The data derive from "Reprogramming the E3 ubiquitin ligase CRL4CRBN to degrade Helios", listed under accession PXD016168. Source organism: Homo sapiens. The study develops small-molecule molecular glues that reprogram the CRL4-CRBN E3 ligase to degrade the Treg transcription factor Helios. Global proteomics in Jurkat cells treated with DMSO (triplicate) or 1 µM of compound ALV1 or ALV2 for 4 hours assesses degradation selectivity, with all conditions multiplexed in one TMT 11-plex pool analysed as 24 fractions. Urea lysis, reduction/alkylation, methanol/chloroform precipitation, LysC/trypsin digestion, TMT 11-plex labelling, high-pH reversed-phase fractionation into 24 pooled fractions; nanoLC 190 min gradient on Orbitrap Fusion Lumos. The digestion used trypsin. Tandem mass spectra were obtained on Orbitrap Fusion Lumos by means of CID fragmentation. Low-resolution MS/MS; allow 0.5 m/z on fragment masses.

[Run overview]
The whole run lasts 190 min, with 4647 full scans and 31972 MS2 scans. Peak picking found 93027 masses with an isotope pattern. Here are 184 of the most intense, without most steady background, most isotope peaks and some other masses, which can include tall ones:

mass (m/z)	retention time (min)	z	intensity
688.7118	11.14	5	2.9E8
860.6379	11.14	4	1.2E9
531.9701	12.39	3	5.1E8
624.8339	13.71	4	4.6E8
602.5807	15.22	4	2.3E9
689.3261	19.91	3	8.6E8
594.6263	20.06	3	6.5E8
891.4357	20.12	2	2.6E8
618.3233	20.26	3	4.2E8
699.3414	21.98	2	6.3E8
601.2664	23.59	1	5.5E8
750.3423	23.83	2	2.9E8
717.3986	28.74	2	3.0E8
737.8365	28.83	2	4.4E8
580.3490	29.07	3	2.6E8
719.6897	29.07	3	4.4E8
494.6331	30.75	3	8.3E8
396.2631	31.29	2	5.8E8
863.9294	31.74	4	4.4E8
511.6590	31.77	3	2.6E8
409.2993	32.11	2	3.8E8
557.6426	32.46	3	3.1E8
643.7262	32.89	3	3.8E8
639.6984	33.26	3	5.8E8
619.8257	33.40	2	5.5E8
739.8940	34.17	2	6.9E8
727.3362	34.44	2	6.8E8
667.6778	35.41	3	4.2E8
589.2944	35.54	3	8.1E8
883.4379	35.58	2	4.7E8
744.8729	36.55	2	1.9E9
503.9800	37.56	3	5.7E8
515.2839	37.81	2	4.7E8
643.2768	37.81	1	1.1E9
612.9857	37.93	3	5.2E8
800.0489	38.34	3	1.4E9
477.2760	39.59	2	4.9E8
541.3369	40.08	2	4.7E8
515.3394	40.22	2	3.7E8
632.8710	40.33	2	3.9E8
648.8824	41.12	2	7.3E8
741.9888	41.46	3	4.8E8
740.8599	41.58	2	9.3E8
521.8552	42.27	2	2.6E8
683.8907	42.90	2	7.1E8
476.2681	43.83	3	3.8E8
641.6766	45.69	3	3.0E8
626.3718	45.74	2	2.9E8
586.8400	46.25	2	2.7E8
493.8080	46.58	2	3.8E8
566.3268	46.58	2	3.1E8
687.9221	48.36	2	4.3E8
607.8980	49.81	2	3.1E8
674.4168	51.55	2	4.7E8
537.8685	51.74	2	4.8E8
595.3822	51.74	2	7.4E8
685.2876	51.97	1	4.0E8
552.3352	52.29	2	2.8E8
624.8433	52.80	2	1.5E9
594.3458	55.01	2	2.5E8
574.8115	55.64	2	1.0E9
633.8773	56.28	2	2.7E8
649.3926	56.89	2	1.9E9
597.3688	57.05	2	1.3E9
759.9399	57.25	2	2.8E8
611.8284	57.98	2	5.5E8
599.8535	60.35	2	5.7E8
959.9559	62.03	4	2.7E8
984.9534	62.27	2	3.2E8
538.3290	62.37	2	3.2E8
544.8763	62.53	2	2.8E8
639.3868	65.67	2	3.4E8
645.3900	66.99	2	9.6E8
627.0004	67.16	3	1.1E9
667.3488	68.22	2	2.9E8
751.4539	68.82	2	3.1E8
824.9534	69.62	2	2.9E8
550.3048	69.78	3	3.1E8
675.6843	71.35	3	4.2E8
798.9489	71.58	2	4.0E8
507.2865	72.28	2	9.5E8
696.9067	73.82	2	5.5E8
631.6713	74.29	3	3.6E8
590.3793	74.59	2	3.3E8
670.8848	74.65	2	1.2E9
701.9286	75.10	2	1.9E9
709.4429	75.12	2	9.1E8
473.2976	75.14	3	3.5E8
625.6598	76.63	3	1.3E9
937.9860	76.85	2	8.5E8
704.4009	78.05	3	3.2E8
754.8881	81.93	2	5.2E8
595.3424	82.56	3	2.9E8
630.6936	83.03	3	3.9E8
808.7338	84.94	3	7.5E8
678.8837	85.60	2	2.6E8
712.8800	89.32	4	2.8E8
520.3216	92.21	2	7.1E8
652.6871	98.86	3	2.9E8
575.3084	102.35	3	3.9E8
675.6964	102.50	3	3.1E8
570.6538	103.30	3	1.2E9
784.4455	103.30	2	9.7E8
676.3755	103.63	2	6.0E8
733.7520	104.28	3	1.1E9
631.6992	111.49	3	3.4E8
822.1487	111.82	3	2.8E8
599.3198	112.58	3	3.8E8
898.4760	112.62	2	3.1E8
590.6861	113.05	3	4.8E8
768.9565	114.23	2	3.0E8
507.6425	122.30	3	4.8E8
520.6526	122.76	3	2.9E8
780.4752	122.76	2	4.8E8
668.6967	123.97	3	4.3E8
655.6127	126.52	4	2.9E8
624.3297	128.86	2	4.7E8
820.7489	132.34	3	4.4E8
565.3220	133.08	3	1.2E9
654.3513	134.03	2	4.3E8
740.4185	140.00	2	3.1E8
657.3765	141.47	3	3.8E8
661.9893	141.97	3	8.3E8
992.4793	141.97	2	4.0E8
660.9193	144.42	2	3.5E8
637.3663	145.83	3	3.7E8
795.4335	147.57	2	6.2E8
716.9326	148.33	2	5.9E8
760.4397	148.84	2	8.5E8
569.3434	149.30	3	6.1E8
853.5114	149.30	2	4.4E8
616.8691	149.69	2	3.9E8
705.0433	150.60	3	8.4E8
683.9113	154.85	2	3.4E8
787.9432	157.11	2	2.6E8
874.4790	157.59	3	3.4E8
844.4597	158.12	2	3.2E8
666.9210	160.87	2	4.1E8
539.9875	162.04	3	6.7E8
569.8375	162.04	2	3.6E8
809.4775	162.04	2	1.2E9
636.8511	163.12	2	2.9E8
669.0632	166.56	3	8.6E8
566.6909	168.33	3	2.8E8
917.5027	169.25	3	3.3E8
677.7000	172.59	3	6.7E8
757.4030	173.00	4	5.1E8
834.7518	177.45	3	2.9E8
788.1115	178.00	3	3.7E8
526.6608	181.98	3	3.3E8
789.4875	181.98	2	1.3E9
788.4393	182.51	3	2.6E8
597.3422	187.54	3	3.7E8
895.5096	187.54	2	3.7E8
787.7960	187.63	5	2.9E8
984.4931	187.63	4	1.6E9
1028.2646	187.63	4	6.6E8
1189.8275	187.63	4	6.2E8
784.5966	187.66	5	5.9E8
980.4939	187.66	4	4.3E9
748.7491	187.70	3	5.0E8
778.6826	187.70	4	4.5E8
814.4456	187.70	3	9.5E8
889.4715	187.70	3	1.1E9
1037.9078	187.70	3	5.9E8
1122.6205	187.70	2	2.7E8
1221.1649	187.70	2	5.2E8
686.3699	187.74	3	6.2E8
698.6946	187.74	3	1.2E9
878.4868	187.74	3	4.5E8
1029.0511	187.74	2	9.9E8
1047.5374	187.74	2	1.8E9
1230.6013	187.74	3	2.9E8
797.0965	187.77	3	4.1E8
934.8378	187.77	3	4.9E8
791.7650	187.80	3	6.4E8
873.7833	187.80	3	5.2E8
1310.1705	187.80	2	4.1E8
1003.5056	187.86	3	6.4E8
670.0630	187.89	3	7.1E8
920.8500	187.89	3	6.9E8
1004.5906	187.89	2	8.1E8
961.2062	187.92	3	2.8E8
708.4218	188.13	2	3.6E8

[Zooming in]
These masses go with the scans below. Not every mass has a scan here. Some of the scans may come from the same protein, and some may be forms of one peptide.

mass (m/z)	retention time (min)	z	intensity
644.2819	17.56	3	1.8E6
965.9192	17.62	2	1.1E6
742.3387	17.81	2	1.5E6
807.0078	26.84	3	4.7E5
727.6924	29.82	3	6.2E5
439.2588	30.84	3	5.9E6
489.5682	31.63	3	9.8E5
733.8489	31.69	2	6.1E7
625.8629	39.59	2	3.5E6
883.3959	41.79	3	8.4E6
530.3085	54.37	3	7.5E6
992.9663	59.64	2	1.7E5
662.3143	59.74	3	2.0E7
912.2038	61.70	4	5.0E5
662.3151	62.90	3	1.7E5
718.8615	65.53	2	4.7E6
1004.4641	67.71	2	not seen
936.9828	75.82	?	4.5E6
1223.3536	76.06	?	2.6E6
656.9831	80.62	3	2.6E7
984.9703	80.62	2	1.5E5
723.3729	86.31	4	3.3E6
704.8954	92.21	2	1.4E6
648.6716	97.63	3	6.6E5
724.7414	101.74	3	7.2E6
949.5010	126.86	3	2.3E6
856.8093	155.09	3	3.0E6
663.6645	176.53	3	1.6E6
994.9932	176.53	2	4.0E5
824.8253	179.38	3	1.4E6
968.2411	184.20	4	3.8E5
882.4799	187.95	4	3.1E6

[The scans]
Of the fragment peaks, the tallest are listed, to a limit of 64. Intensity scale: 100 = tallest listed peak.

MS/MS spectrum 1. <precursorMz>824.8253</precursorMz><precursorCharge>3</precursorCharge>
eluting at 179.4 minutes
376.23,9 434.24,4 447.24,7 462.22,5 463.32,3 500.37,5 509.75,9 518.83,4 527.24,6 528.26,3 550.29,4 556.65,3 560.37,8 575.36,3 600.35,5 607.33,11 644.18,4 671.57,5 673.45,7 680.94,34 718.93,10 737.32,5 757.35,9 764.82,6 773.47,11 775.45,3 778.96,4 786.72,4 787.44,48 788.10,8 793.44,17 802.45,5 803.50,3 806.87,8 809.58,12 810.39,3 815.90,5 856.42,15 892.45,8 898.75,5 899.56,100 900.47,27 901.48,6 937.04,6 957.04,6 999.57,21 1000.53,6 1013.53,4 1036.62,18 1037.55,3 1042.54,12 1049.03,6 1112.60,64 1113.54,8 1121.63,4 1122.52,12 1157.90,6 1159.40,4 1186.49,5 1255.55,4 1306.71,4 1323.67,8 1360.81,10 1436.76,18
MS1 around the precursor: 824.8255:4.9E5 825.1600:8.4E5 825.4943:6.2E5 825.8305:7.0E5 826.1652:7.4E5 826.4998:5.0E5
Peak labels: none
Candidate: not identified

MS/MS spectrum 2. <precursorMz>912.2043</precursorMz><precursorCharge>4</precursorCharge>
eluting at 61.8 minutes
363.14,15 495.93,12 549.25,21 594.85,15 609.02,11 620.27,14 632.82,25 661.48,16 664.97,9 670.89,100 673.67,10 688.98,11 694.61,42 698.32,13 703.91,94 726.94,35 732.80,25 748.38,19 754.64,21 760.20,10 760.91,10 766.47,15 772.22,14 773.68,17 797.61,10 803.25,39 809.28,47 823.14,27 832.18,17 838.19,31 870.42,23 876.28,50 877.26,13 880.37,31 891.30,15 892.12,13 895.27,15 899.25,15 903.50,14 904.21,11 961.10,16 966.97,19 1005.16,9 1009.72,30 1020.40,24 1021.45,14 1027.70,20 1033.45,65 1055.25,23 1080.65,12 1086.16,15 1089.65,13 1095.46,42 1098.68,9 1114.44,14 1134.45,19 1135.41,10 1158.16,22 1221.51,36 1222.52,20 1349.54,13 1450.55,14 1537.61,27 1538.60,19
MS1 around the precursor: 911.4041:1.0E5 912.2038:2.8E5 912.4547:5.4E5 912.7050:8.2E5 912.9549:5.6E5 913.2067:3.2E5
Peak labels: {"363.14": "y3", "549.25": "y4", "620.27": "y5", "748.38": "y6", "876.28": "y7", "1020.40": "y9", "1134.45": "y10", "1221.51": "y11", "1349.54": "y12", "1450.55": "y13", "1537.61": "y14", "495.93": "b5++", "609.02": "b7++", "823.14": "b11++", "670.89": "b14+++", "1055.25": "b15++", "703.91": "b15+++", "1098.68": "b16++", "809.28": "b18+++", "838.19": "b19+++", "1009.72": "b24+++", "1033.45": "b25+++", "1095.46": "b26+++", "1114.44": "b27+++", "1158.16": "b28+++", "877.26": "y7 13C", "1021.45": "y9 13C", "1135.41": "y10 13C", "1222.52": "y11 13C", "1538.60": "y14 13C"}
Candidate: (tmt)-AC(cam)ATK(tmt)PEELSVHNNVSTQSNGSQQAWGMR
Reliability: almost certain, 99%
From: Band 4.1-like protein 5 (EPB41L5, Q9HCM4)

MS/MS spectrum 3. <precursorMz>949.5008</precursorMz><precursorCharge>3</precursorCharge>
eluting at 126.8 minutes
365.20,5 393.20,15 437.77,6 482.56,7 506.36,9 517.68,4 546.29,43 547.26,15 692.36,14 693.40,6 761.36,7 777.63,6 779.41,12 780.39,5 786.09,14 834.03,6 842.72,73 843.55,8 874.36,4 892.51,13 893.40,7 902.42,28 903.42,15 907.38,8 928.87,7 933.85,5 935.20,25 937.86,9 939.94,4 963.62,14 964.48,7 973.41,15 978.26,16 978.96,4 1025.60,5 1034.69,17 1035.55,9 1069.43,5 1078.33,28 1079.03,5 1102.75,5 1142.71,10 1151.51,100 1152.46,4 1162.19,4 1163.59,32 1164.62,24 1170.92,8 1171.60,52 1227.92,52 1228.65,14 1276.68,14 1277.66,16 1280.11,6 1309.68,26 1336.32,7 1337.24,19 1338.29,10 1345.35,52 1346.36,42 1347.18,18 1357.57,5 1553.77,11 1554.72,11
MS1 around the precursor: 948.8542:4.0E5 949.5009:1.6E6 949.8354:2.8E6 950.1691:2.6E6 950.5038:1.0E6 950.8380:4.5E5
Peak labels: {"546.29": "y6", "902.42": "y10", "786.09": "y16++", "842.72": "y17++", "907.38": "y18++", "978.26": "y20++", "1078.33": "y22++", "1142.71": "y23++", "1227.92": "y25++", "393.20": "b1", "506.36": "b2", "692.36": "b4", "779.41": "b5", "892.51": "b6", "963.62": "b7", "1163.59": "b9", "1276.68": "b10", "973.41": "b16++", "1151.51": "b20++", "1280.11": "b23++", "1553.77": "y16-NH3", "1025.60": "y21-H2O++", "1162.19": "y24-H2O++", "761.36": "b5-H2O", "365.20": "a1", "1034.69": "y21++ or b8", "547.26": "y6 13C", "693.40": "b4 13C", "893.40": "b6 13C", "903.42": "y10 13C", "964.48": "b7 13C", "1164.62": "b9 13C", "1554.72": "y16-NH3 13C"}
Candidate: (tmt)-YIGESLAAELPVSTQRPGSDTVGGGR
Reliability: almost certain, 99%
From: Germinal-center associated nuclear protein (MCM3AP, O60318)

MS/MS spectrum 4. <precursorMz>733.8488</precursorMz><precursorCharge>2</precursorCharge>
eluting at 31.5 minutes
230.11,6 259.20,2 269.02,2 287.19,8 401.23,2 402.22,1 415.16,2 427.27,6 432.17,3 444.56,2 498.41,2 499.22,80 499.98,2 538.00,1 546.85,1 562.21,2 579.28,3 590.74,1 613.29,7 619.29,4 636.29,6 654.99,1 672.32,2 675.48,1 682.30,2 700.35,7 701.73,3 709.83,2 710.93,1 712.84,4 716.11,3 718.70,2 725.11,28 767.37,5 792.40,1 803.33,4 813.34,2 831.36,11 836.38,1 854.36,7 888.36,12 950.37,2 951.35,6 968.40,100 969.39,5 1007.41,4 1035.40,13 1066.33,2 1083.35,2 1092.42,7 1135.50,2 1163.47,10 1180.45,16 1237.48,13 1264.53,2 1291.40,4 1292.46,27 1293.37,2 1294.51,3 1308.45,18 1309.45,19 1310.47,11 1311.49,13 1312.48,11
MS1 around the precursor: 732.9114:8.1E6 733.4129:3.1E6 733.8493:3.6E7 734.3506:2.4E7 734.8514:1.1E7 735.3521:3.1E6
Peak labels: {"432.17": "y4", "579.28": "y5", "636.29": "y6", "767.37": "y7", "854.36": "y8", "968.40": "y9", "1180.45": "y11", "287.19": "b1", "499.22": "b3", "613.29": "b4", "700.35": "b5", "831.36": "b6", "888.36": "b7", "1035.40": "b8", "1092.42": "b9", "1163.47": "b10", "1292.46": "b11", "415.16": "y4-NH3", "619.29": "y6-NH3", "836.38": "y8-H2O", "950.37": "y9-H2O", "951.35": "y9-NH3", "682.30": "b5-H2O", "813.34": "b6-H2O", "259.20": "a1", "803.33": "a6", "1007.41": "a8", "1264.53": "a11", "725.11": "precursor-H2O++", "969.39": "y9 13C", "1293.37": "b11 13C"}
Candidate: (tmt)-GPDNSMGFGAER
Reliability: almost certain, 99%
From: Cold shock domain-containing protein E1 (CSDE1, O75534)

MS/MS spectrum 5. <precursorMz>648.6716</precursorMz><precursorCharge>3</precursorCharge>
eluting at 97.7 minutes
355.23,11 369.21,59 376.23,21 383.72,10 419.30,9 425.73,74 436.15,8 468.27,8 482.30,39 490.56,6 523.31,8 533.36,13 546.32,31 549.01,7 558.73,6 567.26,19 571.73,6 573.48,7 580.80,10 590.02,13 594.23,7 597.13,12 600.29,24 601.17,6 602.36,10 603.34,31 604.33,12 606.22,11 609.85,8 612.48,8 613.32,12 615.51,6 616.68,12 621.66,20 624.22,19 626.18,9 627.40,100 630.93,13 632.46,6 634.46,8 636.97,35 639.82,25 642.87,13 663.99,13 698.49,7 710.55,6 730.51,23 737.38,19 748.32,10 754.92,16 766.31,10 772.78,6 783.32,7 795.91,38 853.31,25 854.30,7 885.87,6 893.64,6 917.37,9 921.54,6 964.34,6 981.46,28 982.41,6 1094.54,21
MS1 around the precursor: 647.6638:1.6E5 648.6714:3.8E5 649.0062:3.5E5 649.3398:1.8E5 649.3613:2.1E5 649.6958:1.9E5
Peak labels: {"436.15": "y4", "606.22": "y6", "766.31": "y7", "383.72": "y7++", "853.31": "y8", "981.46": "y9", "1094.54": "y10", "600.29": "b4", "737.38": "b5", "369.21": "b5++", "425.73": "b6++", "482.30": "b7++", "546.32": "b8++", "590.02": "b9++", "698.49": "b11++", "754.92": "b12++", "783.32": "b13++", "748.32": "y7-H2O", "964.34": "y9-NH3", "663.99": "y12-H2O++", "580.80": "b9-H2O++", "642.87": "precursor-H2O+++", "601.17": "b4 13C", "854.30": "y8 13C", "982.41": "y9 13C"}
Candidate: (tmt)-EGLAHLIQSC(cam)GLGGM(ox)R
Reliability: almost certain, 99%
From: Solute carrier family 12 member 4 (SLC12A4, Q9UP95)

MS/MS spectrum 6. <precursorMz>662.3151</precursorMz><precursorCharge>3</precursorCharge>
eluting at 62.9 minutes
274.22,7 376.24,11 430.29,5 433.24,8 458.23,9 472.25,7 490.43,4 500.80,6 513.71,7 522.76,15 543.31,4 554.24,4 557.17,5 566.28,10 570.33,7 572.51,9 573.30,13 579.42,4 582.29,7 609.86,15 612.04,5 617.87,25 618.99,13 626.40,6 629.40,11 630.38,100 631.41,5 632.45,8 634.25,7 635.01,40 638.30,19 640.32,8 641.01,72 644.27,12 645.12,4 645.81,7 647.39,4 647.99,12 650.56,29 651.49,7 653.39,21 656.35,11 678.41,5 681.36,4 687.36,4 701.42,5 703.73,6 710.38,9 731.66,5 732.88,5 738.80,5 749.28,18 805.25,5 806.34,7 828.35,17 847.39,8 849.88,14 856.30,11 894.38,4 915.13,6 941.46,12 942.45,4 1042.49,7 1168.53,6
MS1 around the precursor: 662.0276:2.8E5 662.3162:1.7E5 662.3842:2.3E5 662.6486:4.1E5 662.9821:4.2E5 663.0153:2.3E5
Peak labels: {"274.22": "y2", "566.28": "y4", "681.36": "y5", "828.35": "y6", "941.46": "y7", "1042.49": "y8", "634.25": "b3", "749.28": "b4", "806.34": "b5", "472.25": "b6++", "522.76": "b7++", "579.42": "b8++", "710.38": "b10++", "856.30": "b12++", "609.86": "y10-H2O++", "847.39": "b12-H2O++", "644.27": "b9-NH3++ or b9-H2O++", "656.35": "precursor-H2O+++", "942.45": "y7 13C"}
Candidate: (tmt)-QM(ox)EDGHTLFDYEVR
Reliability: almost certain, 99%
From: E3 ubiquitin-protein ligase UHRF1 (UHRF1, Q96T88)

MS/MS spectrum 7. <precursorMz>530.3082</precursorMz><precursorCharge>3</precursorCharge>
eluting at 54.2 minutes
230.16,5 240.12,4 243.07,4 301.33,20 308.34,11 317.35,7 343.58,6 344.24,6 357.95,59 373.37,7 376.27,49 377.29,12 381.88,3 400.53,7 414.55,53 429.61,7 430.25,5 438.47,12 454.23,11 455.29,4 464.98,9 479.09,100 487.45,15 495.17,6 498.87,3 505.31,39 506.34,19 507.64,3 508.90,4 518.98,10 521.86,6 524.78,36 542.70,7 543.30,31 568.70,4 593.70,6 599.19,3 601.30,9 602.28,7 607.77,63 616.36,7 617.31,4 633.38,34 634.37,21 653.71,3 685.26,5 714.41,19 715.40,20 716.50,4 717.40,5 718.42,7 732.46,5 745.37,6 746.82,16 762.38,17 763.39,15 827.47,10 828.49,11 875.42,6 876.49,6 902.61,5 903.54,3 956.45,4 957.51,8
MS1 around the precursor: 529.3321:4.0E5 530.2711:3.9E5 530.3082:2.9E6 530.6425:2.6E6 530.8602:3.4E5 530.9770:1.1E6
Peak labels: {"376.27": "y1", "505.31": "y2", "633.38": "y3", "762.38": "y4", "381.88": "y4++", "875.42": "y5", "438.47": "y5++", "454.23": "b2", "601.30": "b3", "301.33": "b3++", "714.41": "b4", "357.95": "b4++", "827.47": "b5", "414.55": "b5++", "956.45": "b6", "479.09": "b6++", "543.30": "b7++", "607.77": "b8++", "616.36": "y3-NH3", "745.37": "y4-NH3", "377.29": "y1 13C", "455.29": "b2 13C", "617.31": "y3-NH3 13C"}
Candidate: (tmt)-SHFLLEQEK(tmt)
Reliability: almost certain, 99%
From: ATR-interacting protein (ATRIP, Q8WXE1)

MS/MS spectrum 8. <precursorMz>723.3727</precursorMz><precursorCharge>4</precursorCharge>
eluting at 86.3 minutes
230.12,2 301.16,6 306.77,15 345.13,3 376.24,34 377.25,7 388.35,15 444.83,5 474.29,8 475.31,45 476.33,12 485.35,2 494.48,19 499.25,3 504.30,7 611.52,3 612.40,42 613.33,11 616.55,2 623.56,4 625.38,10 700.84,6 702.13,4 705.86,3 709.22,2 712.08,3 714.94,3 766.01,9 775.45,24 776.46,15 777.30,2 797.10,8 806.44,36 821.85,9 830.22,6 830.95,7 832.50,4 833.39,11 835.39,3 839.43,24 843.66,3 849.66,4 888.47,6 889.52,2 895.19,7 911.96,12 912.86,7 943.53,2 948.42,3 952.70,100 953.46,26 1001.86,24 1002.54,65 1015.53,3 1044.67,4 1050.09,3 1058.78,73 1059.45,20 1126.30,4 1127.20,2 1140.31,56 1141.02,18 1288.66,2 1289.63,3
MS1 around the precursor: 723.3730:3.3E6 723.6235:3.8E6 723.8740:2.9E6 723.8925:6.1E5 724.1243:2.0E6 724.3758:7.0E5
Peak labels: {"376.24": "y1", "475.31": "y2", "612.40": "y3", "306.77": "y3++", "775.45": "y4", "388.35": "y4++", "888.47": "y5", "444.83": "y5++", "494.48": "y6++", "345.13": "b1", "474.29": "b2", "625.38": "b9++", "709.22": "b11++", "766.01": "b12++", "895.19": "b14++", "952.70": "b15++", "1001.86": "b16++", "1058.78": "b17++", "1140.31": "b18++", "839.43": "b20+++", "806.44": "y19+++ or b19+++", "377.25": "y1 13C", "476.33": "y2 13C", "613.33": "y3 13C", "776.46": "y4 13C", "889.52": "y5 13C"}
Candidate: (tmt)-DEPC(cam)SSTSRPALEEDVIYHVK(tmt)
Reliability: almost certain, 99%
From: E3 ubiquitin-protein ligase UHRF1 (UHRF1, Q96T88)

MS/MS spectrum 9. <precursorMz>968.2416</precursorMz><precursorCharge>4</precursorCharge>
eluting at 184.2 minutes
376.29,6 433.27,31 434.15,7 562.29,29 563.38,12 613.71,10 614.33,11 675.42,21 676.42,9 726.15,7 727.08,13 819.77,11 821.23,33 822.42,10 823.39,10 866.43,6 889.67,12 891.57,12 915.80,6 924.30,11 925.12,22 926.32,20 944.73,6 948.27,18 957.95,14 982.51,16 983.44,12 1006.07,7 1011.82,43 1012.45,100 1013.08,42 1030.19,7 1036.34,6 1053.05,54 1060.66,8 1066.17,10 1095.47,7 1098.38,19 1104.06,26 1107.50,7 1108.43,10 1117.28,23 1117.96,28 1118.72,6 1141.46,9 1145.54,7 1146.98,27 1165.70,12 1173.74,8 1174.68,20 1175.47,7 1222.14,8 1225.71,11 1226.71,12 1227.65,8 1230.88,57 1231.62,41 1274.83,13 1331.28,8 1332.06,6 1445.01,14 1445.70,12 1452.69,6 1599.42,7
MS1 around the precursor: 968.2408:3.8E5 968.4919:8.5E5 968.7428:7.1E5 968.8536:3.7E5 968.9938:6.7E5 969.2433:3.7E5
Peak labels: {"376.29": "y1", "433.27": "y2", "562.29": "y3", "675.42": "y4", "982.51": "y6", "1095.47": "y7", "948.27": "b15++", "1012.45": "b16++", "1060.66": "b17++", "1117.28": "b18++", "1230.88": "b20++", "1331.28": "b22++", "1445.01": "b24++", "434.15": "y2 13C", "563.38": "y3 13C", "676.42": "y4 13C", "983.44": "y6 13C"}
Candidate: (tmt)-LSSTVTGDQDFDRENQPLNISNNLC(cam)FLEGK(tmt)
Reliability: almost certain, 99%
From: Ubiquitin carboxyl-terminal hydrolase 45 (USP45, Q70EL2)

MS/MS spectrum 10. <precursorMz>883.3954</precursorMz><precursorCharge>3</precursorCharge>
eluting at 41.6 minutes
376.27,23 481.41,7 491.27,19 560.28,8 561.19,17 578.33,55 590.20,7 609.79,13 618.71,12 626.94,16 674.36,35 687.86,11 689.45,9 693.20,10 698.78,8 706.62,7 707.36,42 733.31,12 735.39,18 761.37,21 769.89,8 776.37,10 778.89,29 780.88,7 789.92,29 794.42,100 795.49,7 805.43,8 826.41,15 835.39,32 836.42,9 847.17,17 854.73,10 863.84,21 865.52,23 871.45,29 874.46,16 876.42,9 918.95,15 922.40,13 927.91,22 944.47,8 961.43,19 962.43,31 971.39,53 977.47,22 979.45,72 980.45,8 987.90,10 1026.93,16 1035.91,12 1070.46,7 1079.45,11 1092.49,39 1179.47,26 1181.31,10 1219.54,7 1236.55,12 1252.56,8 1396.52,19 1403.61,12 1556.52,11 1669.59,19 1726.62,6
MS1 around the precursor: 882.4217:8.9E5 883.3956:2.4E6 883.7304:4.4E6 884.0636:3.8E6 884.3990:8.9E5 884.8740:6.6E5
Peak labels: {"376.27": "y1", "491.27": "y2", "578.33": "y3", "707.36": "y4", "794.42": "y5", "922.40": "y6", "979.45": "y7", "1252.56": "y9", "626.94": "y9++", "706.62": "y10++", "735.39": "y11++", "944.47": "y15++", "987.90": "y16++", "561.19": "b3", "674.36": "b4", "761.37": "b5", "876.42": "b6", "977.47": "b7", "1179.47": "b9", "590.20": "b9++", "1236.55": "b10", "618.71": "b10++", "1396.52": "b11", "698.78": "b11++", "1669.59": "b13", "835.39": "b13++", "1726.62": "b14", "863.84": "b14++", "927.91": "b15++", "971.39": "b16++", "1079.45": "b18++", "560.28": "y3-H2O", "776.37": "y5-H2O", "961.43": "y7-H2O", "609.79": "b10-H2O++", "826.41": "b13-H2O++", "918.95": "b15-H2O++", "1026.93": "b17-H2O++", "1070.46": "b18-H2O++", "778.89": "b12++ or y12++", "962.43": "b16-H2O++ or y7-NH3", "1092.49": "b8 or y8", "1556.52": "b12 or y12", "795.49": "y5 13C", "980.45": "y7 13C"}
Candidate: (tmt)-DSELSDTDSGC(cam)C(cam)LGQSESDK(tmt)
Reliability: almost certain, 99%
From: E3 ubiquitin-protein ligase UHRF1 (UHRF1, Q96T88)

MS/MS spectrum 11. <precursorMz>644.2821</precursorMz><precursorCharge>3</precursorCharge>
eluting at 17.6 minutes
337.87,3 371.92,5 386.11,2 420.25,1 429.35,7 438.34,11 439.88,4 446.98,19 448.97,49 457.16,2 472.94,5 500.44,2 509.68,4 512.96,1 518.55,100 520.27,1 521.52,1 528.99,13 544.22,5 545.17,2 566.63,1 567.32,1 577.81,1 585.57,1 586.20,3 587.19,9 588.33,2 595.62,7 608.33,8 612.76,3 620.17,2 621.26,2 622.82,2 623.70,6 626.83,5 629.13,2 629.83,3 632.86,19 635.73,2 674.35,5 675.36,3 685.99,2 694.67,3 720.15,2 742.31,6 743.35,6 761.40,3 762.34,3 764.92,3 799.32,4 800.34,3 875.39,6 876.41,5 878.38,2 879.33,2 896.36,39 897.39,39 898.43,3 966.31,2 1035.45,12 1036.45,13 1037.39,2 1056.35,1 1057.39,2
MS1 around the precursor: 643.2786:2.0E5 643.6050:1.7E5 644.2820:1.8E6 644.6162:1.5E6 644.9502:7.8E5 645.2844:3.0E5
Peak labels: {"457.16": "y4", "544.22": "y5", "742.31": "y7", "799.32": "y8", "896.36": "y9", "448.97": "y9++", "1056.35": "y10", "528.99": "y10++", "587.19": "b3", "674.35": "b4", "761.40": "b5", "875.39": "b6", "438.34": "b6++", "1035.45": "b7", "518.55": "b7++", "545.17": "y5 13C", "588.33": "b3 13C", "675.36": "b4 13C"}
Candidate: (tmt)-EDLSSNC(cam)PGPTSADHD
Reliability: almost certain, 99%
From: G patch domain-containing protein 11 (GPATCH11, Q8N954)

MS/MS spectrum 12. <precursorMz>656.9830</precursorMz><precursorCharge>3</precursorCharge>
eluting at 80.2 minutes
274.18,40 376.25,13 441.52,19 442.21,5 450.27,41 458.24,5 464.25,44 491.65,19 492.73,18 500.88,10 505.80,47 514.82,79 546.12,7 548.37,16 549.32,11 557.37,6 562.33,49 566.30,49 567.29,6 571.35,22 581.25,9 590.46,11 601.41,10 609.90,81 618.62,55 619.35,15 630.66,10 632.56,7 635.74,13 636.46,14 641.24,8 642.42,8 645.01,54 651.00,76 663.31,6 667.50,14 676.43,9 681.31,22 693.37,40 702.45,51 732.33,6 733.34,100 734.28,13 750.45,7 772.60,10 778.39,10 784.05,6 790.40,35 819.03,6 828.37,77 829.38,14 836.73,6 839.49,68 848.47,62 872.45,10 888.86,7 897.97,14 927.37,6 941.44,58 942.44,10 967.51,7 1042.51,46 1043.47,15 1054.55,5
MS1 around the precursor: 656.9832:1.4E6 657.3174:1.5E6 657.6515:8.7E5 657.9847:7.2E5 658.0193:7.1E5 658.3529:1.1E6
Relative to scan 6, the neutral mass is about 16.00 Da lighter. Recurring here: that scan's y2, y4, y5, y6, y7 and y8. Shifted by that mass, divided by the ion's charge: that scan's b4 to 733.34, b5 to 790.40, b6++ to 464.25, b7++ to 514.82, b8++ to 571.35.
Peak labels: {"274.18": "y2", "566.30": "y4", "681.31": "y5", "828.37": "y6", "941.44": "y7", "1042.51": "y8", "590.46": "y9++", "618.62": "y10++", "676.43": "y11++", "733.34": "b4", "790.40": "b5", "927.37": "b6", "464.25": "b6++", "514.82": "b7++", "571.35": "b8++", "645.01": "b9++", "702.45": "b10++", "784.05": "b11++", "848.47": "b12++", "897.97": "b13++", "548.37": "y4-H2O", "663.31": "y5-H2O", "581.25": "y9-H2O++", "667.50": "y11-H2O++", "839.49": "b12-H2O++", "651.00": "precursor-H2O+++", "567.29": "y4 13C", "734.28": "b4 13C", "829.38": "y6 13C", "942.44": "y7 13C", "1043.47": "y8 13C"}
Candidate: (tmt)-QMEDGHTLFDYEVR
Reliability: almost certain, 99%
From: E3 ubiquitin-protein ligase UHRF1 (UHRF1, Q96T88)

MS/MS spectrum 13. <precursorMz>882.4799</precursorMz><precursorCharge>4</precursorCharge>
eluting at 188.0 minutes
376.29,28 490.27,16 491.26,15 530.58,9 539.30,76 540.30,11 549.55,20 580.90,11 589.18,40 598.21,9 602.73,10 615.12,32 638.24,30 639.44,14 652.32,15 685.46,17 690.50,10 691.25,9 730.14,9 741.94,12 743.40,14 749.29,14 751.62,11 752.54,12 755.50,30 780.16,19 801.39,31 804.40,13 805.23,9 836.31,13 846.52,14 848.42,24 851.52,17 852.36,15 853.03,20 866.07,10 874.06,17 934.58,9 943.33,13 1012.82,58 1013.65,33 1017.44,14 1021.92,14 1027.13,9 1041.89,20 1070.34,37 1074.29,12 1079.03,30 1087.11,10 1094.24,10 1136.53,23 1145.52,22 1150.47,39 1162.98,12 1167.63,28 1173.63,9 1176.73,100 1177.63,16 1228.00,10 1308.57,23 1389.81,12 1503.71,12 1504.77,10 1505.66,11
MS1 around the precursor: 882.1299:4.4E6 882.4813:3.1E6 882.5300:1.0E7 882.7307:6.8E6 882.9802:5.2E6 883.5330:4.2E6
Peak labels: {"376.29": "y1", "539.30": "y2", "652.32": "y3", "851.52": "y5", "1176.73": "y8", "589.18": "y8++", "638.24": "y9++", "1012.82": "y16++", "1150.47": "y18++", "755.50": "b5", "615.12": "b9++", "1503.71": "b11", "801.39": "y12++ or b12++", "1070.34": "y17++ or b17++", "540.30": "y2 13C", "1177.63": "y8 13C", "1504.77": "b11 13C"}
Candidate: (tmt)-VLLSIC(cam)SLLC(cam)DPNPDDPLVPDIAQIYK(tmt)
Reliability: almost certain, 99%
From: Ubiquitin-conjugating enzyme E2 D1 (UBE2D1, P51668)

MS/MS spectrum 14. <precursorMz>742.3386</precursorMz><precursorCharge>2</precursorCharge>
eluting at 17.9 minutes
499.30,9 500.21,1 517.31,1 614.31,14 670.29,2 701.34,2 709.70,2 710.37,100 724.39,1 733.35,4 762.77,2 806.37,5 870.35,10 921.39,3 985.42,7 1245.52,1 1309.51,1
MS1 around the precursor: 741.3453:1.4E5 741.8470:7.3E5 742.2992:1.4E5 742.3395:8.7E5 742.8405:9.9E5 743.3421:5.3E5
Against scan 4, the neutral mass is about 16.98 Da heavier. Recurring here: scan 4's b3. Shifted by that mass: that scan's b11 to 1309.51, y9 to 985.42.
Peak labels: {"870.35": "y8", "985.42": "y9", "499.30": "b3", "614.31": "b4", "701.34": "b5", "1309.51": "b11", "733.35": "precursor-H2O++", "500.21": "b3 13C"}
Candidate: (tmt)-GPDN(deam)SM(ox)GFGAER
Reliability: highly likely, 90%
From: Cold shock domain-containing protein E1 (CSDE1, O75534)

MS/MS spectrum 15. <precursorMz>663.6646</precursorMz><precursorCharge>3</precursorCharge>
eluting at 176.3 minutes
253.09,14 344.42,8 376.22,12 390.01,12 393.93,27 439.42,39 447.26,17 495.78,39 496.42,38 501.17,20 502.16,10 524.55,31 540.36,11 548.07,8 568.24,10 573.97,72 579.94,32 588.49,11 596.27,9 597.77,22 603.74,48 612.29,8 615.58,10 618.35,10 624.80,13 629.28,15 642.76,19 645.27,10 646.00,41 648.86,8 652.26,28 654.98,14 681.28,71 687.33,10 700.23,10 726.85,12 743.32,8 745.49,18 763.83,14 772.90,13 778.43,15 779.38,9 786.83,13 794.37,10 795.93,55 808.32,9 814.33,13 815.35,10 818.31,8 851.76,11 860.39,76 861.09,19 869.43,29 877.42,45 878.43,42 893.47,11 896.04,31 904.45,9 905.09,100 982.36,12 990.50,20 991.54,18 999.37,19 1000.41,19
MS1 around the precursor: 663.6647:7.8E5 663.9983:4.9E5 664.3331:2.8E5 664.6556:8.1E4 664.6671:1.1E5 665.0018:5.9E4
Peak labels: {"253.09": "y2", "501.17": "y4", "629.28": "y5", "700.23": "y6", "814.33": "y7", "999.37": "y9", "618.35": "b3", "778.43": "b4", "877.42": "b5", "990.50": "b6", "524.55": "b7++", "588.49": "b8++", "645.27": "b9++", "681.28": "b10++", "904.45": "b14++", "779.38": "b4 13C"}
Candidate: (tmt)-FQLC(cam)VLGQNAQTM(ox)AY
Reliability: almost certain, 99%
From: Cold shock domain-containing protein E1 (CSDE1, O75534)

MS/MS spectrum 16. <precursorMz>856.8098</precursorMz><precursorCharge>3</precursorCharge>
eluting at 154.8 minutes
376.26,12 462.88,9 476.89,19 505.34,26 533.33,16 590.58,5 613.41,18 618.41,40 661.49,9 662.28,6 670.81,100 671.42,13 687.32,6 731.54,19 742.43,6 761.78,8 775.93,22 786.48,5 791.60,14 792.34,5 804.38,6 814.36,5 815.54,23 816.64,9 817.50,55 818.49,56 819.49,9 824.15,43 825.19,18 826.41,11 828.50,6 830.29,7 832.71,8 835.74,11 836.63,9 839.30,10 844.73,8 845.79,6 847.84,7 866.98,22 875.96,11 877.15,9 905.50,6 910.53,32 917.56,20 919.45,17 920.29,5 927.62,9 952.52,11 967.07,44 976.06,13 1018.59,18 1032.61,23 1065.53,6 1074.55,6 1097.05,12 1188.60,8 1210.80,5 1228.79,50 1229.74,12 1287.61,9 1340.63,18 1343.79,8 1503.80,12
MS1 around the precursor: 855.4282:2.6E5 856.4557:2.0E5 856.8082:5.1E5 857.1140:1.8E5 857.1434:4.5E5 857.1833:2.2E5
Peak labels: {"376.26": "y1", "505.34": "y2", "618.41": "y3", "731.54": "y4", "818.49": "y5", "917.56": "y6", "1018.59": "y7", "1228.79": "y9", "1343.79": "y10", "1503.80": "y11", "742.43": "y17+++", "687.32": "b4", "815.54": "b5", "952.52": "b6", "476.89": "b6++", "1065.53": "b7", "533.33": "b7++", "613.41": "b8++", "1340.63": "b9", "670.81": "b9++", "775.93": "b11++", "875.96": "b13++", "919.45": "b14++", "976.06": "b15++", "1032.61": "b16++", "1097.05": "b17++", "1210.80": "y9-H2O", "817.50": "b12-H2O++", "866.98": "b13-H2O++", "910.53": "b14-H2O++", "967.07": "b15-H2O++", "816.64": "b5 13C", "819.49": "y5 13C", "1229.74": "y9 13C"}
Candidate: (tmt)-DITQQHLC(cam)DPLTVSLIEK(tmt)
Reliability: almost certain, 99%
From: Germinal-center associated nuclear protein (MCM3AP, O60318)

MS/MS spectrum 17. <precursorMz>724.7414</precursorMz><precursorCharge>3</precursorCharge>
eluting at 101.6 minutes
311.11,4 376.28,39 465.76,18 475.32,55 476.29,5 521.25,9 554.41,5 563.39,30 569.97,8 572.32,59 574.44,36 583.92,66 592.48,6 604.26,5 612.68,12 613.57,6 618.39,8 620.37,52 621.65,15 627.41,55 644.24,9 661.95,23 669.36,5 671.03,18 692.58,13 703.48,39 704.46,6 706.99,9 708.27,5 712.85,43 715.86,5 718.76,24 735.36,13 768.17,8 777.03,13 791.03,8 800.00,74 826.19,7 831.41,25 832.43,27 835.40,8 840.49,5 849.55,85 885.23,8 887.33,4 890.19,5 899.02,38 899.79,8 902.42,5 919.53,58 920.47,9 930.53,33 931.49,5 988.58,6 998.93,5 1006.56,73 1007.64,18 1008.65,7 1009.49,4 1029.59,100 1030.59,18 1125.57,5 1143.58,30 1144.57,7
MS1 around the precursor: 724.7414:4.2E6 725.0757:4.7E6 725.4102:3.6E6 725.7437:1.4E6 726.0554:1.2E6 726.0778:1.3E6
Peak labels: {"376.28": "y1", "475.32": "y2", "574.44": "y3", "703.48": "y4", "832.43": "y5", "919.53": "y6", "1006.56": "y7", "1143.58": "y8", "572.32": "y8++", "621.65": "y9++", "777.03": "y12++", "521.25": "b3", "620.37": "b4", "831.41": "b6", "930.53": "b7", "465.76": "b7++", "1029.59": "b8", "583.92": "b9++", "627.41": "b10++", "671.03": "b11++", "735.36": "b12++", "800.00": "b13++", "849.55": "b14++", "899.02": "b15++", "988.58": "y7-H2O", "1125.57": "y8-H2O", "563.39": "y8-H2O++", "768.17": "y12-H2O++", "618.39": "b10-H2O++", "661.95": "b11-H2O++", "791.03": "b13-H2O++", "840.49": "b14-H2O++", "718.76": "precursor-H2O+++", "476.29": "y2 13C", "704.46": "y4 13C", "920.47": "y6 13C", "931.49": "b7 13C", "1007.64": "y7 13C", "1030.59": "b8 13C", "1144.57": "y8 13C"}
Candidate: (tmt)-SGFVPNVVHSSEEVVK(tmt)
Reliability: almost certain, 99%
From: Ras-related protein Rab-39B (RAB39B, Q96DA2)

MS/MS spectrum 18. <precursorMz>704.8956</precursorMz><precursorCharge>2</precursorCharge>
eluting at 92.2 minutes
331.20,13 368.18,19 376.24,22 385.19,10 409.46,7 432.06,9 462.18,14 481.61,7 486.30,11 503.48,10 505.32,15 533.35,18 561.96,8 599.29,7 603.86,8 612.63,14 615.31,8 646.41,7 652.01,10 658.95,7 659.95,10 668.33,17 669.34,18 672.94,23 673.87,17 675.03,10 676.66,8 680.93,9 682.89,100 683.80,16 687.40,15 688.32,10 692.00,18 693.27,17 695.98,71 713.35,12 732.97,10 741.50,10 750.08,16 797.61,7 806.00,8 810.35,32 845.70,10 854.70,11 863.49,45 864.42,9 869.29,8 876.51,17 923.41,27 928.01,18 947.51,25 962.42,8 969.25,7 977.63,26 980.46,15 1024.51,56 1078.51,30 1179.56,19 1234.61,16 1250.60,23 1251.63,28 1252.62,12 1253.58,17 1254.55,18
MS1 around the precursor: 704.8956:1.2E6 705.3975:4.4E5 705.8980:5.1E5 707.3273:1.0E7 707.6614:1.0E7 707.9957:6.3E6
Peak labels: {"385.19": "y3", "486.30": "y4", "599.29": "y5", "713.35": "y6", "876.51": "y7", "947.51": "y8", "1078.51": "y9", "331.20": "b1", "462.18": "b2", "533.35": "b3", "810.35": "b5", "923.41": "b6", "1024.51": "b7", "1234.61": "b9", "368.18": "y3-NH3", "505.32": "a3", "668.33": "a4", "695.98": "precursor-H2O++"}
Candidate: (tmt)-TMAYNITPLR
Reliability: almost certain, 99%
From: Cold shock domain-containing protein E1 (CSDE1, O75534)

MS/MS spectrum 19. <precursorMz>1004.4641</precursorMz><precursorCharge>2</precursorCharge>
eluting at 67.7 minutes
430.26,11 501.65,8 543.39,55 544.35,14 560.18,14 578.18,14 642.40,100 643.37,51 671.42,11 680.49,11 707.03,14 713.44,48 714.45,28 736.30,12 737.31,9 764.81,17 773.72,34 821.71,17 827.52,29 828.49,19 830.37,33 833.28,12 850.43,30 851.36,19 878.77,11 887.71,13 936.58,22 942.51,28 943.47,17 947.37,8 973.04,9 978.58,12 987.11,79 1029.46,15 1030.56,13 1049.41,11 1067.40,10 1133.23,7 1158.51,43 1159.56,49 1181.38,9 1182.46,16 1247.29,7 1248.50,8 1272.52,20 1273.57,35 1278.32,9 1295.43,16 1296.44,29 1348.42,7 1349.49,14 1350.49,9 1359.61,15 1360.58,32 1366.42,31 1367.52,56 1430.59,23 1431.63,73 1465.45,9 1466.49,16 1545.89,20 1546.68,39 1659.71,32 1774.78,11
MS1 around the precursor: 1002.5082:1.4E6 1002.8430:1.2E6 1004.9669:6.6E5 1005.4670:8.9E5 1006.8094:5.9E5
Peak labels: {"578.18": "y5", "736.30": "y7", "850.43": "y8", "1181.38": "y11", "1295.43": "y12", "1366.42": "y13", "1465.45": "y14", "430.26": "b2", "543.39": "b3", "642.40": "b4", "713.44": "b5", "827.52": "b6", "942.51": "b7", "1029.46": "b8", "1158.51": "b9", "1272.52": "b10", "1359.61": "b11", "1430.59": "b12", "1545.89": "b13", "560.18": "y5-H2O", "833.28": "y8-NH3", "1049.41": "y10-NH3", "1348.42": "y13-H2O", "1349.49": "y13-NH3", "544.35": "b3 13C", "643.37": "b4 13C", "714.45": "b5 13C", "828.49": "b6 13C", "851.36": "y8 13C", "943.47": "b7 13C", "1350.49": "y13-NH3 13C"}
Candidate: (tmt)-EALVANDSENSADLDDT
Reliability: almost certain, 99%
From: Serine/threonine-protein phosphatase 2A regulatory subunit B'' subunit gamma (PPP2R3C, Q969Q6)

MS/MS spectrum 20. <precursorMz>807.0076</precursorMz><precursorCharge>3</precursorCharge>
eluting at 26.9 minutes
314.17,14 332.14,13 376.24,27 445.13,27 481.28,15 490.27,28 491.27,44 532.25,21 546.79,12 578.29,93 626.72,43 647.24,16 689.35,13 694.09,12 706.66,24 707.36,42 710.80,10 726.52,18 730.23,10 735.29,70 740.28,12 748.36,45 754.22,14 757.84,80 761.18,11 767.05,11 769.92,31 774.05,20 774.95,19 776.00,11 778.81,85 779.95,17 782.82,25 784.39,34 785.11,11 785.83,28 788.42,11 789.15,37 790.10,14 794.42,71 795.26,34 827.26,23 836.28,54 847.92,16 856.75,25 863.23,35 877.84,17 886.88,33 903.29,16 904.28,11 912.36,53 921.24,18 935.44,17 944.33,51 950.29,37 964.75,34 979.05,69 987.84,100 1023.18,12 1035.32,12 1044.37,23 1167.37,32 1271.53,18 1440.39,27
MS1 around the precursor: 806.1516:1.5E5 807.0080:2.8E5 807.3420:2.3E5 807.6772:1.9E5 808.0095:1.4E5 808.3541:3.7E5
Compared with scan 10, this peptide measures about 229.16 Da lighter. Shared peaks include scan 10's y2, y3, y4, y5, y10++, y11++, y15++ and y16++. Moved by the same mass: scan 10's b3 to 332.14, b4 to 445.13, b5 to 532.25, b6 to 647.24, b7 to 748.36.
Peak labels: {"376.24": "y1", "491.27": "y2", "578.29": "y3", "707.36": "y4", "794.42": "y5", "490.27": "y7++", "546.79": "y8++", "706.66": "y10++", "735.29": "y11++", "778.81": "y12++", "836.28": "y13++", "886.88": "y14++", "944.33": "y15++", "987.84": "y16++", "1044.37": "y17++", "332.14": "b3", "445.13": "b4", "532.25": "b5", "647.24": "b6", "748.36": "b7", "863.23": "b8", "950.29": "b9", "1167.37": "b11", "1440.39": "b13", "856.75": "b16++", "921.24": "b17++", "964.75": "b18++", "689.35": "y4-H2O", "726.52": "y11-H2O++", "877.84": "y14-H2O++", "935.44": "y15-H2O++", "730.23": "b7-H2O", "740.28": "b14-H2O++", "847.92": "b16-H2O++", "912.36": "b17-H2O++", "795.26": "y5 13C"}
Candidate: DSELSDTDSGC(cam)C(cam)LGQSESDK(tmt)
Reliability: almost certain, 99%
From: E3 ubiquitin-protein ligase UHRF1 (UHRF1, Q96T88)

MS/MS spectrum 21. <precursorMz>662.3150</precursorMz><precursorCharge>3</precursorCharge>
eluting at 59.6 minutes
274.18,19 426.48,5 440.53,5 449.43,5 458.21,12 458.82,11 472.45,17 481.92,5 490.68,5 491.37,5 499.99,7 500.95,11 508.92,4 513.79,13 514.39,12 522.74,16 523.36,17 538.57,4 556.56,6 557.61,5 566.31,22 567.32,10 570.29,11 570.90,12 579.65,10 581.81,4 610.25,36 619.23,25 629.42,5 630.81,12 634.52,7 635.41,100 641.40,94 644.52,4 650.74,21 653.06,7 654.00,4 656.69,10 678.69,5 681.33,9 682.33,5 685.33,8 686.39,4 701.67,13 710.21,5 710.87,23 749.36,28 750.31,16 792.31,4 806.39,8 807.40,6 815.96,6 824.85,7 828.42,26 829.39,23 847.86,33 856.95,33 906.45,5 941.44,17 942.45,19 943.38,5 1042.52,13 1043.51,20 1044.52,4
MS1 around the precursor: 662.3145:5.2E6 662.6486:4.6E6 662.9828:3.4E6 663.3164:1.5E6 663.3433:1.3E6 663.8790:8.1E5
The same precursor as scan 6, but 3 min earlier. The peaks in common include that scan's b7++, b8++, y2, y4, y5, y6, y7 and y8.
Peak labels: {"274.18": "y2", "566.31": "y4", "681.33": "y5", "828.42": "y6", "941.44": "y7", "1042.52": "y8", "619.23": "y10++", "749.36": "b4", "806.39": "b5", "472.45": "b6++", "522.74": "b7++", "579.65": "b8++", "653.06": "b9++", "570.29": "b8-H2O++", "847.86": "b12-H2O++ or b12-NH3++", "656.69": "precursor-H2O+++", "567.32": "y4 13C", "682.33": "y5 13C", "750.31": "b4 13C"}
Candidate: (tmt)-QM(ox)EDGHTLFDYEVR
Reliability: almost certain, 99%
From: E3 ubiquitin-protein ligase UHRF1 (UHRF1, Q96T88)

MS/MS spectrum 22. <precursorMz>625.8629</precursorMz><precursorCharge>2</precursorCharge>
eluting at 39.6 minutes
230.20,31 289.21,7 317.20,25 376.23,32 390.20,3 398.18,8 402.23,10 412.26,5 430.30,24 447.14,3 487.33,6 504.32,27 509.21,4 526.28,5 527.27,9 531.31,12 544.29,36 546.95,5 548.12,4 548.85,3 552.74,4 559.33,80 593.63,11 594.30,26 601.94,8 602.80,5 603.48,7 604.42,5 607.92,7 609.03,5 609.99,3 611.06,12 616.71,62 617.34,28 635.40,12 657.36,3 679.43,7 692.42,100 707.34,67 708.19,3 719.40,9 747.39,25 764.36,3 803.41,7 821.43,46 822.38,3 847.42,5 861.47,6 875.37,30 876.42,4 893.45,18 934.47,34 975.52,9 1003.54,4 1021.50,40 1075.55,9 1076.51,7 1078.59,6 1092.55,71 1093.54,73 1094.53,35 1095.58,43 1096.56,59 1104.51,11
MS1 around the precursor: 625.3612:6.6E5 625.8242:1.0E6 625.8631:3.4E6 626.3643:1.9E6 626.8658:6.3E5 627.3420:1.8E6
Peak labels: {"376.23": "y1", "504.32": "y2", "635.40": "y3", "692.42": "y4", "821.43": "y5", "934.47": "y6", "317.20": "b1", "430.30": "b2", "559.33": "b3", "747.39": "b5", "875.37": "b6", "487.33": "y2-NH3", "803.41": "y5-H2O", "412.26": "b2-H2O", "289.21": "a1", "531.31": "a3", "719.40": "a5", "847.42": "a6", "402.23": "a2 or y5-H2O++", "616.71": "precursor-H2O++", "822.38": "y5 13C", "876.42": "b6 13C"}
Candidate: (tmt)-SLEGMQK(tmt)
Reliability: almost certain, 99%
From: Anaphase-promoting complex subunit 7 (ANAPC7, Q9UJX3)

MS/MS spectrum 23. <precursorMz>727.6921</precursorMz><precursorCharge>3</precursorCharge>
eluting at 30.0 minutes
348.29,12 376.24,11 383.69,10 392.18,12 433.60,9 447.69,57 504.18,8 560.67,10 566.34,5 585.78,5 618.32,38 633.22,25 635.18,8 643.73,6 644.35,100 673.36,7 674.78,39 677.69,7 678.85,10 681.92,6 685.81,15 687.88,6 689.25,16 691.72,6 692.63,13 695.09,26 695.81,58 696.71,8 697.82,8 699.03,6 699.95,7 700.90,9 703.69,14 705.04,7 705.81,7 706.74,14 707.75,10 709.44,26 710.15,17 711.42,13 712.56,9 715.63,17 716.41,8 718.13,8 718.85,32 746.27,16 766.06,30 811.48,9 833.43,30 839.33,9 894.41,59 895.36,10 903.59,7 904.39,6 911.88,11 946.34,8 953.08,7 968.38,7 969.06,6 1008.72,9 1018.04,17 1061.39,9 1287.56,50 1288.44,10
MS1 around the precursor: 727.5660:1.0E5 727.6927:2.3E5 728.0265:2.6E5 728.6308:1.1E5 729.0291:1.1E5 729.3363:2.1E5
Peak labels: {"504.18": "y4", "633.22": "y5", "746.27": "y6", "833.43": "y7", "946.34": "y8", "1061.39": "y9", "1287.56": "y11", "644.35": "y11++", "566.34": "b3", "348.29": "b4++", "383.69": "b5++", "894.41": "b6", "447.69": "b6++", "560.67": "b8++", "618.32": "b9++", "674.78": "b10++", "718.85": "b11++", "839.33": "b13++", "968.38": "b15++", "709.44": "b11-H2O++", "895.36": "b6 13C", "1288.44": "y11 13C"}
Candidate: (tmt)-HQAEAQPEDLSLEEEAR
Reliability: almost certain, 99%
From: Zinc finger protein 500 (ZNF500, O60304)

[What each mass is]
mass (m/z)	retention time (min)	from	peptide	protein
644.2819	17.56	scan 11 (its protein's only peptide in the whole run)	(tmt)-EDLSSNC(cam)PGPTSADHD	GPATCH11 (rests on one peptide)
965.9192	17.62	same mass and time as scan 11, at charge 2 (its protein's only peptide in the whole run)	(tmt)-EDLSSNC(cam)PGPTSADHD	GPATCH11 (rests on one peptide)
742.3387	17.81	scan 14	(tmt)-GPDN(deam)SM(ox)GFGAER	CSDE1
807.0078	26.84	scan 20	DSELSDTDSGC(cam)C(cam)LGQSESDK(tmt)	UHRF1
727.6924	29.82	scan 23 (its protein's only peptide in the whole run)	(tmt)-HQAEAQPEDLSLEEEAR	ZNF500 (rests on one peptide)
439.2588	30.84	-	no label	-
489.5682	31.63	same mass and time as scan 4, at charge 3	(tmt)-GPDNSMGFGAER	CSDE1
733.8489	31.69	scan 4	(tmt)-GPDNSMGFGAER	CSDE1
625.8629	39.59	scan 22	(tmt)-SLEGMQK(tmt)	ANAPC7
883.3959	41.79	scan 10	(tmt)-DSELSDTDSGC(cam)C(cam)LGQSESDK(tmt)	UHRF1
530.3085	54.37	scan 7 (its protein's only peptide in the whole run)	(tmt)-SHFLLEQEK(tmt)	ATRIP (rests on one peptide)
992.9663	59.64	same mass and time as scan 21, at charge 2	(tmt)-QM(ox)EDGHTLFDYEVR	UHRF1
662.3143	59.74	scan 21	(tmt)-QM(ox)EDGHTLFDYEVR	UHRF1
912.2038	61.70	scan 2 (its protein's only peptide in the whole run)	(tmt)-AC(cam)ATK(tmt)PEELSVHNNVSTQSNGSQQAWGMR	EPB41L5 (rests on one peptide)
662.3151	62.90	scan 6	(tmt)-QM(ox)EDGHTLFDYEVR	UHRF1
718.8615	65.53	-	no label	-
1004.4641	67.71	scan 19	(tmt)-EALVANDSENSADLDDT	PPP2R3C
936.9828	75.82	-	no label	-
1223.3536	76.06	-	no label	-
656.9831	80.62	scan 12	(tmt)-QMEDGHTLFDYEVR	UHRF1
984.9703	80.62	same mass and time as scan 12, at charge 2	(tmt)-QMEDGHTLFDYEVR	UHRF1
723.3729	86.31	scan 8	(tmt)-DEPC(cam)SSTSRPALEEDVIYHVK(tmt)	UHRF1
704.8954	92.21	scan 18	(tmt)-TMAYNITPLR	CSDE1
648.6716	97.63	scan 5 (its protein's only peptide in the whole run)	(tmt)-EGLAHLIQSC(cam)GLGGM(ox)R	SLC12A4 (rests on one peptide)
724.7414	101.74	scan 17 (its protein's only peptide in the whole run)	(tmt)-SGFVPNVVHSSEEVVK(tmt)	RAB39B (rests on one peptide)
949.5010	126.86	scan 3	(tmt)-YIGESLAAELPVSTQRPGSDTVGGGR	MCM3AP
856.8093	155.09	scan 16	(tmt)-DITQQHLC(cam)DPLTVSLIEK(tmt)	MCM3AP
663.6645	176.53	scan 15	(tmt)-FQLC(cam)VLGQNAQTM(ox)AY	CSDE1
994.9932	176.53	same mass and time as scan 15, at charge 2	(tmt)-FQLC(cam)VLGQNAQTM(ox)AY	CSDE1
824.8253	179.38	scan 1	no label	-
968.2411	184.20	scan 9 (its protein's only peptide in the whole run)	(tmt)-LSSTVTGDQDFDRENQPLNISNNLC(cam)FLEGK(tmt)	USP45 (rests on one peptide)
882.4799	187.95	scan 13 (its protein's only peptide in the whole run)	(tmt)-VLLSIC(cam)SLLC(cam)DPNPDDPLVPDIAQIYK(tmt)	UBE2D1 (rests on one peptide)

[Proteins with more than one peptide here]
- Scans 3 and 16: 2 peptides of Germinal-center associated nuclear protein (MCM3AP, O60318). These scans cover residues 733-750 and 989-1014 of its 1980 residues.
- Scans 4, 14, 15 and 18: 3 peptides of Cold shock domain-containing protein E1 (CSDE1, O75534). These scans cover residues 654-674 and 778-789 of its 798 residues.
- Scans 6, 8, 10, 12, 20 and 21: 3 peptides of E3 ubiquitin-protein ligase UHRF1 (UHRF1, Q96T88). These scans cover residues 51-64, 87-106 and 167-187 of its 793 residues.